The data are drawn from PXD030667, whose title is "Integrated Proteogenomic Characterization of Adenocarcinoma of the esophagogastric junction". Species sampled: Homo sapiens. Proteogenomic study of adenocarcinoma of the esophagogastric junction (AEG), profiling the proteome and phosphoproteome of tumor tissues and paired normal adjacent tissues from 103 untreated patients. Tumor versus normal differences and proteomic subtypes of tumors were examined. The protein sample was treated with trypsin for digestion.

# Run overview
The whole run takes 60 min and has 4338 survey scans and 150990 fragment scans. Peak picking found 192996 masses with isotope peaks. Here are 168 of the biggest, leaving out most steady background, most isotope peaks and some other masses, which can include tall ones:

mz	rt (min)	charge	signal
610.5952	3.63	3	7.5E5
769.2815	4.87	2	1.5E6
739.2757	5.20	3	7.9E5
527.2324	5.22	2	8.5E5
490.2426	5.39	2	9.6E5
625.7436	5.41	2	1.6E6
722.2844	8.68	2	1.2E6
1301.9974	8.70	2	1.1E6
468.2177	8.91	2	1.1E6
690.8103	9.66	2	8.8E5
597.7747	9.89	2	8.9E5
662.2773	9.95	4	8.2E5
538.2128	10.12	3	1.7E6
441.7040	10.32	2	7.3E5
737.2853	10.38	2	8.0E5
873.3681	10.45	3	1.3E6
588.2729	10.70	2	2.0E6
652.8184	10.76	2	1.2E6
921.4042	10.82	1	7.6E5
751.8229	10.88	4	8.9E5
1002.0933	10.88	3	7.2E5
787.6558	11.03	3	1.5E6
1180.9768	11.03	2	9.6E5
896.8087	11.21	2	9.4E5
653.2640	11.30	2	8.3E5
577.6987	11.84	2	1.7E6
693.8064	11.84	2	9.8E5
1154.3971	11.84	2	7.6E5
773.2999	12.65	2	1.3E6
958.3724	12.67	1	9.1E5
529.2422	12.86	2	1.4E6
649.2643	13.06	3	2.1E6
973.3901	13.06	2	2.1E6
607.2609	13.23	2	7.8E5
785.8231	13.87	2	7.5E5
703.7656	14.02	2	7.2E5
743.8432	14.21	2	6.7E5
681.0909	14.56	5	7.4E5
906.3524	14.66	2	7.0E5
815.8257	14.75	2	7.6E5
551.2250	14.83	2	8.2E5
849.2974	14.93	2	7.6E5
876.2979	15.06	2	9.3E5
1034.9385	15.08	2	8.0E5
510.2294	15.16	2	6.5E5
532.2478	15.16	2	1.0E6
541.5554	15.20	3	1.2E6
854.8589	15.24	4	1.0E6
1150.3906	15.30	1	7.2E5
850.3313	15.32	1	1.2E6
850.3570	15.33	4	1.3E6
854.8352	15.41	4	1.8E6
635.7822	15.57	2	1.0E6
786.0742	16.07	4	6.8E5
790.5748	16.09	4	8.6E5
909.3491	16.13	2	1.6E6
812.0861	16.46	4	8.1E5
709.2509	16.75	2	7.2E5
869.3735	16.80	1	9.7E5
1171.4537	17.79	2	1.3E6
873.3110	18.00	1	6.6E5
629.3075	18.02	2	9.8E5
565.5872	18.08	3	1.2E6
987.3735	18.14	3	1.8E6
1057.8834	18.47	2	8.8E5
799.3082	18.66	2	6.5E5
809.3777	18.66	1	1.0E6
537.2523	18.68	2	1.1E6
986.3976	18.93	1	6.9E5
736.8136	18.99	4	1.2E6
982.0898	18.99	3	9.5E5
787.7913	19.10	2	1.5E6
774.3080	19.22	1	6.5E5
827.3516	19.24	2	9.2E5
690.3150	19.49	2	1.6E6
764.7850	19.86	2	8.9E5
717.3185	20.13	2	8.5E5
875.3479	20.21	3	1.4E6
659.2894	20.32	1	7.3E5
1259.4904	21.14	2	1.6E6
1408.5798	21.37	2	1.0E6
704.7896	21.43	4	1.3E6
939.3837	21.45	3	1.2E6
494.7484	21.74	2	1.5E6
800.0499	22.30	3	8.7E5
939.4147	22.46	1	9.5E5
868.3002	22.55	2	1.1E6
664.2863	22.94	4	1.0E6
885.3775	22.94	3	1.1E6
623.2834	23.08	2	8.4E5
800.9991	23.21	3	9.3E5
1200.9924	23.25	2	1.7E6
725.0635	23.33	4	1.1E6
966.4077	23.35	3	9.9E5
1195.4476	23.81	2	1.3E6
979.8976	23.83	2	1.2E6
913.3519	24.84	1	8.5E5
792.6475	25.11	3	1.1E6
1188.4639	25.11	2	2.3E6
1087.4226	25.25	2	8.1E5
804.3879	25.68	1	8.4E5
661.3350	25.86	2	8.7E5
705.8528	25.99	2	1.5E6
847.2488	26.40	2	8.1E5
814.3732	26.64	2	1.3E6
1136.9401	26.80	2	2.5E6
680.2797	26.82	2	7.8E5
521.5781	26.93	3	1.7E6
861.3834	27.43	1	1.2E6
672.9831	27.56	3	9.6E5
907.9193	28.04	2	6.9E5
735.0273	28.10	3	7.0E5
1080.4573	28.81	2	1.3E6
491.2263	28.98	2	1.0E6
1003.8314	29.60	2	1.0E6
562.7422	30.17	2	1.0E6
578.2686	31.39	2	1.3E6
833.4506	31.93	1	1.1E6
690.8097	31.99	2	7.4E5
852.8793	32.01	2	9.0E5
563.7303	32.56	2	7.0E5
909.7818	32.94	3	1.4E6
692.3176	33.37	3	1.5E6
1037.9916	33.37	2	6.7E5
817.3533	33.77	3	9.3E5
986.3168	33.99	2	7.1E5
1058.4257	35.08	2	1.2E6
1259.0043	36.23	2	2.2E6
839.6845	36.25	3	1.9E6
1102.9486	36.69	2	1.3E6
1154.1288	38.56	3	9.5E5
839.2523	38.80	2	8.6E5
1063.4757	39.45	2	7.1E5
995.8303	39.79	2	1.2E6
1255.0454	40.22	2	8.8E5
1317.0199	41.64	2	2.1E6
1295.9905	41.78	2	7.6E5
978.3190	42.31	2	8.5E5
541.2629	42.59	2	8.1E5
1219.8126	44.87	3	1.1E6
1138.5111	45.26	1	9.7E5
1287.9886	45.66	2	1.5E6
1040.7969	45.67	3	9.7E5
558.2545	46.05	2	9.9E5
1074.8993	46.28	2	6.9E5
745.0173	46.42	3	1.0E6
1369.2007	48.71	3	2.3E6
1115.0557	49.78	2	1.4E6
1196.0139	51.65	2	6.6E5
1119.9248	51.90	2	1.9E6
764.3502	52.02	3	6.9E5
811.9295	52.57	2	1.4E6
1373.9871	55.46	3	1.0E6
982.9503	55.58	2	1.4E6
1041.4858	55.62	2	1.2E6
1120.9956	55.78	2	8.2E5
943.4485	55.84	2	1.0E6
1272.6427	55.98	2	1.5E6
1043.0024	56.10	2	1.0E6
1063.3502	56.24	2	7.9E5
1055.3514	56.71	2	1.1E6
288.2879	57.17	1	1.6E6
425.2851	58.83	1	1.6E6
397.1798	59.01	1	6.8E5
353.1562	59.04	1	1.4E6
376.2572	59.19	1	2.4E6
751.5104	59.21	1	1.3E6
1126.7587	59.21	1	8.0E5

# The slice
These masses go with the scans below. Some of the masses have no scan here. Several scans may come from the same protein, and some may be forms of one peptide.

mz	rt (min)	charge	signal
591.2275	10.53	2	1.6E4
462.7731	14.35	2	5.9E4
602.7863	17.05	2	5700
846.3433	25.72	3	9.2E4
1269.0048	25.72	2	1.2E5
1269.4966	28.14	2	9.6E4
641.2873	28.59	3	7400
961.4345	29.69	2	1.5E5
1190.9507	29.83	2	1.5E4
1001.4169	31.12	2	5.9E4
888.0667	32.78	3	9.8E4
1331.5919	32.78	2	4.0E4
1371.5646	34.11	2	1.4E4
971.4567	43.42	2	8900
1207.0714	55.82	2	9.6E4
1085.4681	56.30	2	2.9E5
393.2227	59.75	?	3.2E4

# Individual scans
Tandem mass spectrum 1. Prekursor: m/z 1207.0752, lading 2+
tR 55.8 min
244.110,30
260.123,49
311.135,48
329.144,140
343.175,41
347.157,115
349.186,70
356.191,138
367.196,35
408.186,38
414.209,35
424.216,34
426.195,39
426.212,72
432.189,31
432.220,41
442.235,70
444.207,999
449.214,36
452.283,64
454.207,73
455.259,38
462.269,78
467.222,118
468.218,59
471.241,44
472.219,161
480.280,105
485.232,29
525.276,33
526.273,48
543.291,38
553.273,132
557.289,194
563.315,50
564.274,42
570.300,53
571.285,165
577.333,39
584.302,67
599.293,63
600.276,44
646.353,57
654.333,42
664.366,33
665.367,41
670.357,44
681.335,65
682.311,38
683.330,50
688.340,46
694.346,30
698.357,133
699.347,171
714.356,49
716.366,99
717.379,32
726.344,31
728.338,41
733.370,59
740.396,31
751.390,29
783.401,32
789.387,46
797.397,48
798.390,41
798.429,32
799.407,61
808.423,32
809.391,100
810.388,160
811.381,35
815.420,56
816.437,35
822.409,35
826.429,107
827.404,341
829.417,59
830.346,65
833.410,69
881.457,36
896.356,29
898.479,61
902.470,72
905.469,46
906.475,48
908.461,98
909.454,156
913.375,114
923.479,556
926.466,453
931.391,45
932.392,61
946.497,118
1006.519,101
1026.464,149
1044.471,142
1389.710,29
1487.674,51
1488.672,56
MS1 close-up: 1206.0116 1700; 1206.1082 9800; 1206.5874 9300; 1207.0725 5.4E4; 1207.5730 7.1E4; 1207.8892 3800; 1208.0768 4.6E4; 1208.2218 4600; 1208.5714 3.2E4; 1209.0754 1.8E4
Rank 1: EVGWVQQVPNATT[Phospho]PPATLPSSGP
Estimated confidence: 85%
Close rivals: EVGWVQQVPNAT[Phospho]TPPATLPSSGP (prob. 10%)
The fragments leave the site open.
Fragment annotation (best match):
444.207,y5
923.479,y10
926.466,b8
827.404,b7
557.289,y6
699.347,b6
571.285,b5
472.219,b4
909.454,b8-17
329.144,y4-18
356.191,int VQQ
553.273,b5-18
347.157,y4
826.429,y9
480.280,int PPATL
809.391,b7-18
908.461,b8-18
454.207,b4-18
681.335,b6-18
799.407,a7
898.479,a8
1488.672,y15 isotope
1487.674,y15
260.123,y3
906.475,y10-18 isotope
905.469,y10-18
343.175,int VGW
426.195,y5-18
577.333,int PPATLP
455.259,int VQQV
682.311,b6-17
543.291,a5
367.196,int PPAT
808.423,y9-18
1389.710,y15-98

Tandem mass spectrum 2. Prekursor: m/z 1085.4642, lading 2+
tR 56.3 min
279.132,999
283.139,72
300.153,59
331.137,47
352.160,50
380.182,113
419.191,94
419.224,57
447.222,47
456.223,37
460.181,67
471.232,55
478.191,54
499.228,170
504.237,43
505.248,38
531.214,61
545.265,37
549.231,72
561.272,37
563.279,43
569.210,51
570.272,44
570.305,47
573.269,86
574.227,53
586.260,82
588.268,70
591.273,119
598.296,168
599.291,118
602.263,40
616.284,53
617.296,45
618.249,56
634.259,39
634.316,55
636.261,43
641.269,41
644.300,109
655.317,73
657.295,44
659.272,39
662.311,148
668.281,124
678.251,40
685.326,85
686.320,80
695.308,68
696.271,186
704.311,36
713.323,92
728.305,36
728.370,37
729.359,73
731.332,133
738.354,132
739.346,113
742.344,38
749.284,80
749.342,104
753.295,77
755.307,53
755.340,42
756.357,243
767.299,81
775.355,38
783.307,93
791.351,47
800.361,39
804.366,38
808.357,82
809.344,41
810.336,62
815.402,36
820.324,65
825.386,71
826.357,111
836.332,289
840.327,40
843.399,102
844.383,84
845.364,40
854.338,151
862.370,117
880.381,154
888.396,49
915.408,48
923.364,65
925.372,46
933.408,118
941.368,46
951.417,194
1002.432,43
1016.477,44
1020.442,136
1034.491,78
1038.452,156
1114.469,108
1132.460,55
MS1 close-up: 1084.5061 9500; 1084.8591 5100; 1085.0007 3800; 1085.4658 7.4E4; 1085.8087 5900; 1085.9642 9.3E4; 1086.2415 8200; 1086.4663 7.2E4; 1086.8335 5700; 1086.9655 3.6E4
Rank 1: LADFGSASMASPANS[Phospho]FVGTPY
Estimated confidence: 65%
Close rivals: LADFGSASMASPANSFVGT[Phospho]PY (prob. 30%)
The fragments leave the site open.
Fragment annotation (best match):
279.132,y2
951.417,b10
696.271,int PANS[Phospho]FV
1038.452,b11
880.381,b9
662.311,b7
1020.442,b11-18
731.332,b8-18
591.273,b6
933.408,b10-18
862.370,b9-18
380.182,y3
644.300,b7-18
749.342,b8
419.191,y4-18
573.269,b6-18
1034.491,y10-98
283.139,int PAN
300.153,b3
419.224,a4
634.316,a7
1132.460,y10
447.222,b4
563.279,a6
504.237,b5

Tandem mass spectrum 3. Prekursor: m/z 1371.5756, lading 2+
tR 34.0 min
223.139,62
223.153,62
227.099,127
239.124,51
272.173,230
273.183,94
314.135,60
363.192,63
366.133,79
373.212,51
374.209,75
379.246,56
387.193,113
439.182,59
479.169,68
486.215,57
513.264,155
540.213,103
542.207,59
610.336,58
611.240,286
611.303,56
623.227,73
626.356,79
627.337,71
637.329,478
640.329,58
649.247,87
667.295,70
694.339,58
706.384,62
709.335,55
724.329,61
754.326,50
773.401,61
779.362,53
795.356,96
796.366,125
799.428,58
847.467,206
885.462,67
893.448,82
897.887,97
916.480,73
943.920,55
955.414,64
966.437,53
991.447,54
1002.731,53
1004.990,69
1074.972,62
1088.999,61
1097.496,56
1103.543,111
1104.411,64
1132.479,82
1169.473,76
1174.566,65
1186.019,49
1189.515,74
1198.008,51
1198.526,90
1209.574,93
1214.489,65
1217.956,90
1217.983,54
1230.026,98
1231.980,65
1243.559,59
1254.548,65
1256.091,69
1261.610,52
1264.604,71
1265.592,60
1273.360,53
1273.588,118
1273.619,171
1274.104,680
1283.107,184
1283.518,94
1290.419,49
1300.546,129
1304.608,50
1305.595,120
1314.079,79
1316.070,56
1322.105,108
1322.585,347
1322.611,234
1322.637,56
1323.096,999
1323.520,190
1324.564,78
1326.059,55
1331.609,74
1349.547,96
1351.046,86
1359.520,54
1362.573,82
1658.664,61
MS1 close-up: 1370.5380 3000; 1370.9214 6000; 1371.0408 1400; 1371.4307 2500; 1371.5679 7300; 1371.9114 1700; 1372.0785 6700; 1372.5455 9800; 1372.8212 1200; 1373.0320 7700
Rank 1: HIKEEPLS[Phospho]EEEPC[Carbamidomethyl]TSTAIAS[Phospho]PEK
Estimated confidence: 70%
Close rivals: HIKEEPLSEEEPC[Carbamidomethyl]T[Phospho]STAIAS[Phospho]PEK (prob. 20%); HIKEEPLSEEEPC[Carbamidomethyl]TS[Phospho]TAIAS[Phospho]PEK (prob. 5%)
The fragments leave the site open.
Fragment annotation (best match):
1323.096,precursor-98^2+ isotope
637.329,b5
1322.585,precursor-98^2+
611.240,y5
847.467,b7
513.264,y5-98
540.213,y4
795.356,y7
1362.573,precursor-18^2+
626.356,y6-98
1324.564,y12-17
916.480,b8-98
885.462,y9-98
1254.548,b10-18
1174.566,b10-98
223.153,a2
1658.664,b13
724.329,y6
379.246,b3
966.437,y9-17
373.212,y3

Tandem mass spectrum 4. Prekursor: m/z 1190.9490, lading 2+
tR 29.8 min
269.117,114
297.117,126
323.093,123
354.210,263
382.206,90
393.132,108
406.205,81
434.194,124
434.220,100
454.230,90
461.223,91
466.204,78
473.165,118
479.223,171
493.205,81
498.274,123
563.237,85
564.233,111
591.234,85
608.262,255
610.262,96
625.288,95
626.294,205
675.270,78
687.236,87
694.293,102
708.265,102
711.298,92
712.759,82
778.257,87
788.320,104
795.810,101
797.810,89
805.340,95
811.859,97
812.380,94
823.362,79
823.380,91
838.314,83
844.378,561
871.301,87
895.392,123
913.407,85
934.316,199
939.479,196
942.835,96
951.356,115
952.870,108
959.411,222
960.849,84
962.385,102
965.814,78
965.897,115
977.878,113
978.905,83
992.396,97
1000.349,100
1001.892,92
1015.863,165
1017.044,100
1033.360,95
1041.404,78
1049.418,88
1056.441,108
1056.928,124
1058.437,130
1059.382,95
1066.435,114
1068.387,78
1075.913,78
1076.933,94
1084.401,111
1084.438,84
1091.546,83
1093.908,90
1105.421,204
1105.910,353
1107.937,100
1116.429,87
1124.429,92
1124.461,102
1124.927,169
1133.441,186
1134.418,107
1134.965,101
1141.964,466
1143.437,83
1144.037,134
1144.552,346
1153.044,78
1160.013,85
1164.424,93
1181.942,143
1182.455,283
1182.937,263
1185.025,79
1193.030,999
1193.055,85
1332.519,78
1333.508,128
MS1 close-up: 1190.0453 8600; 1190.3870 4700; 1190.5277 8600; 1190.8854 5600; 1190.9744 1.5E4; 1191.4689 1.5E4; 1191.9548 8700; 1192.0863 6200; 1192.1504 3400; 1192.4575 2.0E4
Rank 1: NGPLNES[Phospho]QEDEEDSEHGTSLN
Estimated confidence: 98%
Fragment annotation:
844.378,y8
1141.964,precursor-98^2+
1182.455,precursor-17^2+
354.210,a4
608.262,b6-17
959.411,y9
1105.421,y19^2+
934.316,y16-18^2+
479.223,b5-17
1124.927,b20^2+
1015.863,b18-18^2+
1181.942,precursor-18^2+
951.356,y17-98^2+
1066.435,b10-98
1056.441,y19-98^2+
434.220,y4
1000.349,y17^2+
625.288,b6
1059.382,b19-18^2+
1164.424,b10
382.206,b4
454.230,int PLNE
1116.429,b20-17^2+
1332.519,y12
1068.387,b19^2+

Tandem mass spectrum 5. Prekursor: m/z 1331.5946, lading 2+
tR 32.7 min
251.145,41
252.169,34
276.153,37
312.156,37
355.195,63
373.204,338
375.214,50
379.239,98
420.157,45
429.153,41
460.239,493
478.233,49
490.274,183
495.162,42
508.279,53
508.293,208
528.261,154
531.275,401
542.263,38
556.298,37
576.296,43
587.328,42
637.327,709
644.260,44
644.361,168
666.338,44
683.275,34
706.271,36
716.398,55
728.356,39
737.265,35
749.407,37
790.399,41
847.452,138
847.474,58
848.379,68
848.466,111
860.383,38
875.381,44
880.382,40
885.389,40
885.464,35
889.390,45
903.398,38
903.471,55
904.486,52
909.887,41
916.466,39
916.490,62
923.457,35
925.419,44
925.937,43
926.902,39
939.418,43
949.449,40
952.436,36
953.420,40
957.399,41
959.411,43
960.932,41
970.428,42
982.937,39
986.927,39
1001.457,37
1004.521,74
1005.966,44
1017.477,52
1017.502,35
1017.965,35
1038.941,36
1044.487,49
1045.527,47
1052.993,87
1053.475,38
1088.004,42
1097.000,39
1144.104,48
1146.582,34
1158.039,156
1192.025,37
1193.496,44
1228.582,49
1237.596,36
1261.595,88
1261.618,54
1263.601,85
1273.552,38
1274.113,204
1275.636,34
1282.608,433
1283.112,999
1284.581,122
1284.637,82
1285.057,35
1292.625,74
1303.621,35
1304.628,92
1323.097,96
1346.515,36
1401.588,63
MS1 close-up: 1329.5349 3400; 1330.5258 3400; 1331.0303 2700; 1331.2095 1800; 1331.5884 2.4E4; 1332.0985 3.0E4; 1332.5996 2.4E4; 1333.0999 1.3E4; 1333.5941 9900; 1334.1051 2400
Rank 1: HIKEEPLS[Phospho]EEEPC[Carbamidomethyl]TSTAIASPEK
Estimated confidence: 99%
Fragment annotation:
1283.112,precursor-98^2+ isotope
637.327,b5
460.239,y4
1282.608,precursor-98^2+
531.275,y5
373.204,y3
508.293,b4
490.274,b4-18
644.361,y6
379.239,b3
1323.097,precursor-17^2+
1052.993,b19-98^2+
1004.521,y10
1401.588,b11
355.195,y3-18
916.490,b8-98
847.474,b7
903.471,y9
1261.618,y12
1017.477,b18-98^2+
1045.527,b9-98
925.419,b16-98^2+
960.932,b17-98^2+
251.145,b2
880.382,b14^2+
276.153,y2
885.464,y9-18
1303.621,b11-98

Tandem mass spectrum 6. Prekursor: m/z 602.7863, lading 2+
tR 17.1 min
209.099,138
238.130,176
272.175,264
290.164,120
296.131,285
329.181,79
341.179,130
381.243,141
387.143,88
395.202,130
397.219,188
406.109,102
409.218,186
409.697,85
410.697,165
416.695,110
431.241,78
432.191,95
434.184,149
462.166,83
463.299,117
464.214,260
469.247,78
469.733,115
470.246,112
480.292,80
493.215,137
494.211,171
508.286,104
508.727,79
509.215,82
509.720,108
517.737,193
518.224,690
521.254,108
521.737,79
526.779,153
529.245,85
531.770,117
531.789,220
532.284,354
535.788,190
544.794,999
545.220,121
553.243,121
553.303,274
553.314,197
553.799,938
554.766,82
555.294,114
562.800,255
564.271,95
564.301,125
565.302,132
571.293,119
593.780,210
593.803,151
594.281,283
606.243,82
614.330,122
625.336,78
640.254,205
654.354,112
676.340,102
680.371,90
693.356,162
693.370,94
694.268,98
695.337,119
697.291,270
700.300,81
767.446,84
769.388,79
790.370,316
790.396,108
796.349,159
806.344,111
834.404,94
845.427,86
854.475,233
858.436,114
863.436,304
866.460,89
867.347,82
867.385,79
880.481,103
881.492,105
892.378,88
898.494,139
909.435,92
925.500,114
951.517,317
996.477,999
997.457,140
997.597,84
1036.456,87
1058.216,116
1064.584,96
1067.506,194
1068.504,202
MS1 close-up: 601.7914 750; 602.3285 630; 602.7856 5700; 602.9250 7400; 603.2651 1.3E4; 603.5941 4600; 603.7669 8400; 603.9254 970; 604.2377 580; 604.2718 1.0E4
Rank 1: HASLVGQTS[Phospho]PK
Estimated confidence: 75%
Close rivals: HASLVGQT[Phospho]SPK (prob. 20%)
The fragments leave the site open.
Fragment annotation (best match):
996.477,y9
553.799,precursor-98^2+
863.436,b9-98
296.131,b3
594.281,precursor-17^2+
697.291,y6
593.780,precursor-18^2+
640.254,y5
1068.504,y10 isotope
1067.506,y10
409.218,b4
494.211,y4-18
796.349,y7
898.494,y9-98
209.099,b2
565.302,b6
508.286,b5
676.340,b7-17
693.370,b7
909.435,y8
480.292,a5

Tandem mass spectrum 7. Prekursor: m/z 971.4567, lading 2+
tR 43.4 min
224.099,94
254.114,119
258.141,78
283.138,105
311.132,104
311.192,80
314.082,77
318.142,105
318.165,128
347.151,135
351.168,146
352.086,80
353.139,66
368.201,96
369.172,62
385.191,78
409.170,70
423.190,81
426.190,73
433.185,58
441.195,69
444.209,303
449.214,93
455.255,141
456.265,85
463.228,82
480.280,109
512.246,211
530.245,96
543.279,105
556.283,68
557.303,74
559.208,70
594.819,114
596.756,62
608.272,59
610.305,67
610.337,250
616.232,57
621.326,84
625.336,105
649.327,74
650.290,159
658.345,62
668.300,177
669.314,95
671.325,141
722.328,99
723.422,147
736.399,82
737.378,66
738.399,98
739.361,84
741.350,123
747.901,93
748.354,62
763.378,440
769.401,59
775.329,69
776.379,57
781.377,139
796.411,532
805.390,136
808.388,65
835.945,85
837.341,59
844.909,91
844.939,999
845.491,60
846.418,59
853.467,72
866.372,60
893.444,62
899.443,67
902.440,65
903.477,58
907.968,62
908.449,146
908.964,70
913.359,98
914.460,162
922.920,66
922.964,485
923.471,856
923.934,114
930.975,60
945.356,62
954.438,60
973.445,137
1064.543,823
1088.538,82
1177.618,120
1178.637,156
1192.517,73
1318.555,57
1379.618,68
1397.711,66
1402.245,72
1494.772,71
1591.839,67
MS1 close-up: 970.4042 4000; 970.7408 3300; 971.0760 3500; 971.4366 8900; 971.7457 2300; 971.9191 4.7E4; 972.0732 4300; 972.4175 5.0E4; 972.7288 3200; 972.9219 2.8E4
Against scan 1, the neutral mass is about 471.24 Da lighter. Shared peaks include scan 1's y4, y5, y6 and y10.
Rank 1: VQQVPNATT[Phospho]PPATLPSSGP
Estimated confidence: 65%
Close rivals: VQQVPNAT[Phospho]TPPATLPSSGP (prob. 10%)
The fragments leave the site open.
Fragment annotation (best match):
923.471,y10
444.209,y5
455.255,b4
347.151,y4
649.327,b6-17
557.303,y6
426.190,y5-18
737.378,b7
658.345,y7

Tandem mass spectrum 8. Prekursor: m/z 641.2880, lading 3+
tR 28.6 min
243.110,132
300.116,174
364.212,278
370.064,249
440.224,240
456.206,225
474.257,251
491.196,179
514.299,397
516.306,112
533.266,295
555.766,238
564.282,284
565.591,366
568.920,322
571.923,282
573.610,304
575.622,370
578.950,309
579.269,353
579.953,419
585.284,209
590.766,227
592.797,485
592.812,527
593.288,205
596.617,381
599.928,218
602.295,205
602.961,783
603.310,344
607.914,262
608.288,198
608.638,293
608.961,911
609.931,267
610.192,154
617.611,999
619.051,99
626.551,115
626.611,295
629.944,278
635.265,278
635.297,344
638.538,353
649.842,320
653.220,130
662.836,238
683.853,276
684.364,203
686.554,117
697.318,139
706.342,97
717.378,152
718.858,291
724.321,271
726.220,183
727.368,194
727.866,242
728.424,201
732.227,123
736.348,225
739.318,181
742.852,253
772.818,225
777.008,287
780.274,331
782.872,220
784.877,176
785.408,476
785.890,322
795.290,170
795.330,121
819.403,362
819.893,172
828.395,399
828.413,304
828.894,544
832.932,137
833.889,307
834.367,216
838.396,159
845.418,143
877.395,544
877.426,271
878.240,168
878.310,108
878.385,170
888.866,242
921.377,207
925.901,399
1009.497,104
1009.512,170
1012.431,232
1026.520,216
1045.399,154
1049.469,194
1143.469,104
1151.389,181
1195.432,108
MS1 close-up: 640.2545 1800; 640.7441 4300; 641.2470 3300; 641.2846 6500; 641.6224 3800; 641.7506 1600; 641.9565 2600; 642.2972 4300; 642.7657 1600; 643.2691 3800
Rank 1: APSDSS[Phospho]LGTPSDGRPELR
Estimated confidence: 90%
Close rivals: APSDS[Phospho]SLGTPSDGRPELR (prob. 10%)
The fragments leave the site open.
Fragment annotation (best match):
617.611,y17^3+
828.894,y16-98^2+ isotope
877.395,y16^2+
592.812,y11^2+
828.395,y16-98^2+
925.901,y17^2+
514.299,y4
635.297,precursor-18^3+
833.889,y15^2+
608.638,precursor-98^3+
364.212,y6^2+
683.853,y13-98^2+
724.321,y13-17^2+
727.866,y14-98^2+ isotope
1026.520,y9
727.368,y14-98^2+
784.877,y15-98^2+
795.290,b8
1009.512,y9-17
697.318,b8-98
1195.432,b12

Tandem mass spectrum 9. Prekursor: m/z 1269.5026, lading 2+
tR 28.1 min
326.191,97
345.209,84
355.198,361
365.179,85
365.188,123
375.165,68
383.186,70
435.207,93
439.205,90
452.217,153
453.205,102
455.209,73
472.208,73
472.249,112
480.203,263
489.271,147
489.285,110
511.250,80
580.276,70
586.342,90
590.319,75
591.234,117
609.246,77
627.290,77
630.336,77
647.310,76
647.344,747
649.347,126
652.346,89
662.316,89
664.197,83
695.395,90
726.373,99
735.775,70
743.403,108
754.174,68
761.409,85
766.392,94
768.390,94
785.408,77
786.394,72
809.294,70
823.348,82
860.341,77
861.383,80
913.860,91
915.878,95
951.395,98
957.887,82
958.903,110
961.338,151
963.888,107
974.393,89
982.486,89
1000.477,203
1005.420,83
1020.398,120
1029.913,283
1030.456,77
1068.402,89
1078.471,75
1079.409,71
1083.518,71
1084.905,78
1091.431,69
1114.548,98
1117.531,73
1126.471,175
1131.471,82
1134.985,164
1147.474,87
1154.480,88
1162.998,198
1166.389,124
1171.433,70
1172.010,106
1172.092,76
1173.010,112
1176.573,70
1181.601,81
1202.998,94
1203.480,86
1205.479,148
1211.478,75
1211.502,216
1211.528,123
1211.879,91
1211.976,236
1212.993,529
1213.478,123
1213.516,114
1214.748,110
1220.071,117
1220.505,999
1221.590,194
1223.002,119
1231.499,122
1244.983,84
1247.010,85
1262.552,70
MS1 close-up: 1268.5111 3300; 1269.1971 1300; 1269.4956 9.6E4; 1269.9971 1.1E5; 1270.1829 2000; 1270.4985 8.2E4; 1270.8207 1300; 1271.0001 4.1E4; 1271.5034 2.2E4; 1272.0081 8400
Rank 1: N[Deamidated]GPLNESQEDEEDS[Phospho]EHGTSLNR
Estimated confidence: 70%
Close rivals: NGPLNES[Phospho]QEDEEDSEHGTSLNR via the M+1 peak (prob. 5%)
Fragment annotation (best match):
1220.505,precursor-98^2+
647.344,y6
355.198,a4
480.203,b5-17
1211.976,y21^2+
1162.998,y21-98^2+
472.249,y4-17
489.285,y4
766.392,y7-18
1202.998,y21-18^2+
982.486,y9-98
1068.402,b10-17
1203.480,y21-17^2+
365.179,b4-18
823.348,b8-18
609.246,b6-17
590.319,y5
383.186,b4

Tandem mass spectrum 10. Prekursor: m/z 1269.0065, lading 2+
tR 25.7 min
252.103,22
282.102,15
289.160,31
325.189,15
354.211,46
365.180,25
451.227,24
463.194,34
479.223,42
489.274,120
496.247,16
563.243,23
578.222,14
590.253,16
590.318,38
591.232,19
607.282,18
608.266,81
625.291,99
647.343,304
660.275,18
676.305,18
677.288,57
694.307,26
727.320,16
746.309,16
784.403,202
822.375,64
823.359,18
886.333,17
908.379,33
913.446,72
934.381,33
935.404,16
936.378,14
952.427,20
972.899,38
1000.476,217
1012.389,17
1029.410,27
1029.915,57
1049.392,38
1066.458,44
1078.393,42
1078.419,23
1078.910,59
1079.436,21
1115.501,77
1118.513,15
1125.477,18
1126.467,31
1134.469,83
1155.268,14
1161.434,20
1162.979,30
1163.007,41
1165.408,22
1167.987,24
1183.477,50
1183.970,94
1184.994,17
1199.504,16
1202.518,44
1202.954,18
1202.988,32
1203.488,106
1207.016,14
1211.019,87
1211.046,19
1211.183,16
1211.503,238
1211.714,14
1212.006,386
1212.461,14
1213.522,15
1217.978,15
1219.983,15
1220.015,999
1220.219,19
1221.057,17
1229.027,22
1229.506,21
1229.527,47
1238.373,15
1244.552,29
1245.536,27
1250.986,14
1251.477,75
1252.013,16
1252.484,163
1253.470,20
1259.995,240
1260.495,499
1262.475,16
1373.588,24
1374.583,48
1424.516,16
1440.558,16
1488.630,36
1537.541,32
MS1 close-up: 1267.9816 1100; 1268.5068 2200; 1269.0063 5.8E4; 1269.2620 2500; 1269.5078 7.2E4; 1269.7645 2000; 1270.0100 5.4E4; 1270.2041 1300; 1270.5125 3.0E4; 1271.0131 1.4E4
Relative to scan 4, this peptide measures about 156.11 Da heavier. The peaks in common include that scan's b6. Shifted by that mass, divided by the ion's charge: that scan's y8 to 1000.476 (y9 here), y9 to 1115.501 (y10 here), y12 to 1488.630 (y13 here), y17^2+ to 1078.393 (y18^2+ here), y19^2+ to 1183.477 (y20^2+ here).
Rank 1: NGPLNES[Phospho]QEDEEDSEHGTSLNR
Estimated confidence: 99%
Fragment annotation:
1220.015,precursor-98^2+
1260.495,precursor-17^2+
1212.006,y21^2+
647.343,y6
1259.995,precursor-18^2+
1000.476,y9
784.403,y7
489.274,y4
1203.488,y21-17^2+
625.291,b6
1183.970,y20^2+ isotope
1134.469,y20-98^2+
608.266,b6-17
1115.501,y10
913.446,y8
822.375,b8-98
1029.915,y18-98^2+ isotope
1183.477,y20^2+
1066.458,b10-98
479.223,b5-17
1078.393,y18^2+
1163.007,y21-98^2+
590.318,y5
1049.392,b9
1488.630,y13
1202.988,y21-18^2+
1537.541,b13
289.160,y2
1244.552,y11
1029.410,y18-98^2+
694.307,b7-98
365.180,b4-17
1373.588,y12
607.282,b6-18
1012.389,y17-18^2+
496.247,b5

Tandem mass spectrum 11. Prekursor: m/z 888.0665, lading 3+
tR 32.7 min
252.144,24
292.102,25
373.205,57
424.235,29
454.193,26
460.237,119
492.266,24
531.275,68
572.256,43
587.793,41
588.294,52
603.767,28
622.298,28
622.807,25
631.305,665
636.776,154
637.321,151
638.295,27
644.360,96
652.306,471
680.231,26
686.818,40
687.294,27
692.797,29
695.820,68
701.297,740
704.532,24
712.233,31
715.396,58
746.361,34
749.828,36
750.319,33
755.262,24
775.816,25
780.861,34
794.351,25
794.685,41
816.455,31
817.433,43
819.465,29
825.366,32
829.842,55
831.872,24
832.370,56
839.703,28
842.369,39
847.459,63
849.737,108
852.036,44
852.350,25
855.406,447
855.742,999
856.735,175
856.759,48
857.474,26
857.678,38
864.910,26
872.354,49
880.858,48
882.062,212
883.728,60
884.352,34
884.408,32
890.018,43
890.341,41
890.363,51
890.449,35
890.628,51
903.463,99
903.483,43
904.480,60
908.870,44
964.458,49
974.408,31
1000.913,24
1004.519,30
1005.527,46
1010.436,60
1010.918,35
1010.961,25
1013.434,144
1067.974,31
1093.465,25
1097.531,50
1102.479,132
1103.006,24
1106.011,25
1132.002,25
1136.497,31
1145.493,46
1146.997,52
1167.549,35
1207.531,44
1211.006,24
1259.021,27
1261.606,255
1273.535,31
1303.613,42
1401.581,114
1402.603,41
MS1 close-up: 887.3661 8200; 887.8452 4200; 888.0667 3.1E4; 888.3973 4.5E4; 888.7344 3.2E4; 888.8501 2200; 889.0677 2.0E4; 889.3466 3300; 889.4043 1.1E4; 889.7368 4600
Same neutral mass as scan 5, at another charge and at about the same time. The peaks in common include that scan's b11, y3, y4, y5, y6, y9, y10 and y12.
Rank 1: HIKEEPLS[Phospho]EEEPC[Carbamidomethyl]TSTAIASPEK
Estimated confidence: 99%
Fragment annotation:
855.742,precursor-98^3+ isotope
701.297,b11^2+
631.305,y12^2+
652.306,b11-98^2+
855.406,precursor-98^3+
1261.606,y12
882.062,precursor-18^3+
636.776,b10^2+
637.321,b5
1013.434,y18^2+
460.237,y4
1401.581,b11
644.360,y6
695.820,y13^2+
531.275,y5
847.459,b7
715.396,y7
373.205,y3
829.842,b13^2+
588.294,b10-98^2+ isotope
964.458,y18-98^2+
1145.493,b20^2+
572.256,b9^2+
903.483,y9
1303.613,b11-98
587.793,b10-98^2+
686.818,y13-18^2+
749.828,b12^2+
780.861,b13-98^2+
1136.497,b20-18^2+
816.455,y8
974.408,b16^2+
1004.519,y10
819.465,a7
424.235,b7^2+
622.298,y12-18^2+
1093.465,b19-17^2+
1000.913,b17-18^2+

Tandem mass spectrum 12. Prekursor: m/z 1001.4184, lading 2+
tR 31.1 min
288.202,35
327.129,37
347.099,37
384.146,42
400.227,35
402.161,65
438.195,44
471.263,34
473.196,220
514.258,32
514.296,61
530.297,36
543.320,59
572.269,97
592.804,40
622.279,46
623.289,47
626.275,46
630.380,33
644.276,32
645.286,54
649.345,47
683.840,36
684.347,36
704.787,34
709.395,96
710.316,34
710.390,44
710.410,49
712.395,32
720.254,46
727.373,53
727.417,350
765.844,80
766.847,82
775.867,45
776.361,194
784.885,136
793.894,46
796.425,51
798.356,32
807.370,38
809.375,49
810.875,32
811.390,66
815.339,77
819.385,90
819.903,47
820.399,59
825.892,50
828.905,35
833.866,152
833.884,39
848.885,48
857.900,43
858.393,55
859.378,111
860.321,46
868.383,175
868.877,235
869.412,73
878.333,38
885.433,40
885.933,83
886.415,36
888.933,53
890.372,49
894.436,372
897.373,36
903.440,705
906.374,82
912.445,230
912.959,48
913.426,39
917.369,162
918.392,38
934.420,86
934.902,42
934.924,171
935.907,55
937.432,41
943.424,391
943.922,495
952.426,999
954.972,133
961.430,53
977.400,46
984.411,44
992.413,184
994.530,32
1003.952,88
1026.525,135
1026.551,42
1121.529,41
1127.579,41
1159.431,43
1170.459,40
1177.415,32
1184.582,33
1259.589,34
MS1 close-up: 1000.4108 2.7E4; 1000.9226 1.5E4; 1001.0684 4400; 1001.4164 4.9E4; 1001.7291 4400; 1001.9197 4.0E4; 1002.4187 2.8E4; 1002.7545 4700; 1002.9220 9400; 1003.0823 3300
Compared with scan 8, this peptide measures about 79.98 Da heavier. Recurring here: that scan's y4, y9, y11^2+ and y15^2+. Shifted by that mass, divided by the ion's charge: scan 8's y16^2+ to 917.369.
Rank 1: APS[Phospho]DSS[Phospho]LGTPSDGRPELR
Estimated confidence: 60%
Close rivals: APS[Phospho]DS[Phospho]SLGTPSDGRPELR (prob. 40%)
The fragments leave the site open.
Fragment annotation (best match):
952.426,precursor-98^2+
727.417,y6
868.877,y16-98^2+ isotope
912.445,y8-17
776.361,y14^2+
992.413,precursor-18^2+
868.383,y16-98^2+
917.369,y16^2+
784.885,y15-98^2+
1026.525,y9
514.296,y4
727.373,y14-98^2+
649.345,y12^2+
720.254,b7-98
710.390,y6-17
1127.579,y10
592.804,y11^2+
833.884,y15^2+
878.333,b9-98
288.202,y2
1184.582,y11

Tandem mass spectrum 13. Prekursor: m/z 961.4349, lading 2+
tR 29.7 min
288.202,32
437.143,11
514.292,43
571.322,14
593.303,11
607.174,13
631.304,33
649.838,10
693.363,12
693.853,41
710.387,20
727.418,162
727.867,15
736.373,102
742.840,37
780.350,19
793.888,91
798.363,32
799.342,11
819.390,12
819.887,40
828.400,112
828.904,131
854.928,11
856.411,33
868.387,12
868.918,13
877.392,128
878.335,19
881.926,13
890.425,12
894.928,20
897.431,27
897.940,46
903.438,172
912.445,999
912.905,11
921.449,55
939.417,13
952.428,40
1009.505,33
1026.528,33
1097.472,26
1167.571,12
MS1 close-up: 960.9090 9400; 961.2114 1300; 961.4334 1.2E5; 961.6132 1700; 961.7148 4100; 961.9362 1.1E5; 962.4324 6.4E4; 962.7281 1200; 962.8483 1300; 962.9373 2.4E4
The same neutral mass as scan 8, at another charge. A modification may sit on another residue here, which would move the fragments between the two sites. Recurring here: scan 8's y4, y9 and y16^2+.
Rank 1: APS[Phospho]DSSLGTPSDGRPELR
Estimated confidence: 90%
Fragment annotation:
912.445,precursor-98^2+
727.418,y6
828.904,y16-98^2+ isotope
877.392,y16^2+
828.400,y16-98^2+
736.373,y14^2+
793.888,y15^2+
514.292,y4
952.428,precursor-18^2+
1026.528,y9
1009.505,y9-17
798.363,b9-98
288.202,y2
1097.472,b12-98
710.387,y6-17
727.867,y14-17^2+
607.174,b6-18
1167.571,y11-17
868.387,y16-18^2+

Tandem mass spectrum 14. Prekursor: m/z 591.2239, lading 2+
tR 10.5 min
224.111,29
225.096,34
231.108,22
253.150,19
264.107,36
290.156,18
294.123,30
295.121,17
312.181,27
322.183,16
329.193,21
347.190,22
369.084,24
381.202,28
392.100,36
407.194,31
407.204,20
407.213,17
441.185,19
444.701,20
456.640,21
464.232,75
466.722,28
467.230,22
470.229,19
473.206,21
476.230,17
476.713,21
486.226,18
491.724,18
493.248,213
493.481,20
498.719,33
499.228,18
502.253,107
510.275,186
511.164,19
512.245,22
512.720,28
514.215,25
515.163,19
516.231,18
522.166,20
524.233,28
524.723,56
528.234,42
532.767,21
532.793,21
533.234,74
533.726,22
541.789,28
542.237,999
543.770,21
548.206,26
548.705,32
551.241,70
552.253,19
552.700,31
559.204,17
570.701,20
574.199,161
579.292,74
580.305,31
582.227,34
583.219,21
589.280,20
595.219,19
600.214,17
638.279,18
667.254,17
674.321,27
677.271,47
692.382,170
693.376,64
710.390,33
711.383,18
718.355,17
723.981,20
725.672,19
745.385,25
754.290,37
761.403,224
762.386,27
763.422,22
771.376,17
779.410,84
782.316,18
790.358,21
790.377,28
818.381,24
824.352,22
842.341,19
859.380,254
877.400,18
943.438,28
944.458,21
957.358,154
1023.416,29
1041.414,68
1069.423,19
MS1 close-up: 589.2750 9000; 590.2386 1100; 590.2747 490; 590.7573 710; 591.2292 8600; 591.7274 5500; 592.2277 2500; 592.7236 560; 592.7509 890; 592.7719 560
Rank 1: SHS[Phospho]LS[Phospho]PTHR
Estimated confidence: 90%
Close rivals: S[Phospho]HSLS[Phospho]PTHR (prob. 5%)
The fragments leave the site open.
Fragment annotation (best match):
542.237,precursor-98^2+
859.380,y7-98
493.248,y4-17
510.275,y4
692.382,y6-98
574.199,b5-98
957.358,y7
579.292,y5-98
677.271,y5
392.100,b3
225.096,b2
582.227,precursor-18^2+
498.719,y8-98^2+
294.123,b3-98
312.181,y2
790.358,y6
407.204,b4-98
290.156,y5-98^2+

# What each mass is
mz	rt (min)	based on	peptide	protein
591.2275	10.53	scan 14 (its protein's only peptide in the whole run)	SHS[Phospho]LS[Phospho]PTHR (site uncertain)	CEP112 (rests on one peptide)
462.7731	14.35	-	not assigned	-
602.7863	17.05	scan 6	HASLVGQTS[Phospho]PK (site uncertain)	NOP58
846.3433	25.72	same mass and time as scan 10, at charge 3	NGPLNES[Phospho]QEDEEDSEHGTSLNR	TAOK3
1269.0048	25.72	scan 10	NGPLNES[Phospho]QEDEEDSEHGTSLNR	TAOK3
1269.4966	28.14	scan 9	N[Deamidated]GPLNESQEDEEDS[Phospho]EHGTSLNR (uncertain)	TAOK3, if the peptide is right
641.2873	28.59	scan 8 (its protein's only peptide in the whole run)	APSDSS[Phospho]LGTPSDGRPELR (site uncertain)	TRIP10 (rests on one peptide)
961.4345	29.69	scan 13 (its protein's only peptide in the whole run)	APS[Phospho]DSSLGTPSDGRPELR	TRIP10 (rests on one peptide)
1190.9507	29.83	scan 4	NGPLNES[Phospho]QEDEEDSEHGTSLN	TAOK3
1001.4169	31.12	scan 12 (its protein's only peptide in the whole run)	APS[Phospho]DSS[Phospho]LGTPSDGRPELR (site uncertain)	TRIP10 (rests on one peptide)
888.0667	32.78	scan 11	HIKEEPLS[Phospho]EEEPC[Carbamidomethyl]TSTAIASPEK	NOP58
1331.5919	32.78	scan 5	HIKEEPLS[Phospho]EEEPC[Carbamidomethyl]TSTAIASPEK	NOP58
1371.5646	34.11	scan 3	HIKEEPLS[Phospho]EEEPC[Carbamidomethyl]TSTAIAS[Phospho]PEK (site uncertain)	NOP58
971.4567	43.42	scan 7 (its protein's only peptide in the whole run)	VQQVPNATT[Phospho]PPATLPSSGP (uncertain)	CYGB, if the peptide is right (rests on one peptide)
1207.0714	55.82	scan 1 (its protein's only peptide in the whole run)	EVGWVQQVPNATT[Phospho]PPATLPSSGP (site uncertain)	CYGB (rests on one peptide)
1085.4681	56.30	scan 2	LADFGSASMASPANS[Phospho]FVGTPY (site uncertain)	TAOK3 (or a close relative)
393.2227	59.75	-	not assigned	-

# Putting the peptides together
- Scans 2, 4 and 10: 3 peptides of Serine/threonine-protein kinase TAO3 (TAOK3, Q9H2K8). These scans cover residues 163-183 and 318-339 of its 898 residues. 1 of the peptides could also come from a close relative. Scan 9 may belong here too.
- Scans 3, 5, 6 and 11: 2 peptides of Nucleolar protein 58 (NOP58, Q9Y2X3). These scans cover residues 343-353 and 495-517 of its 529 residues.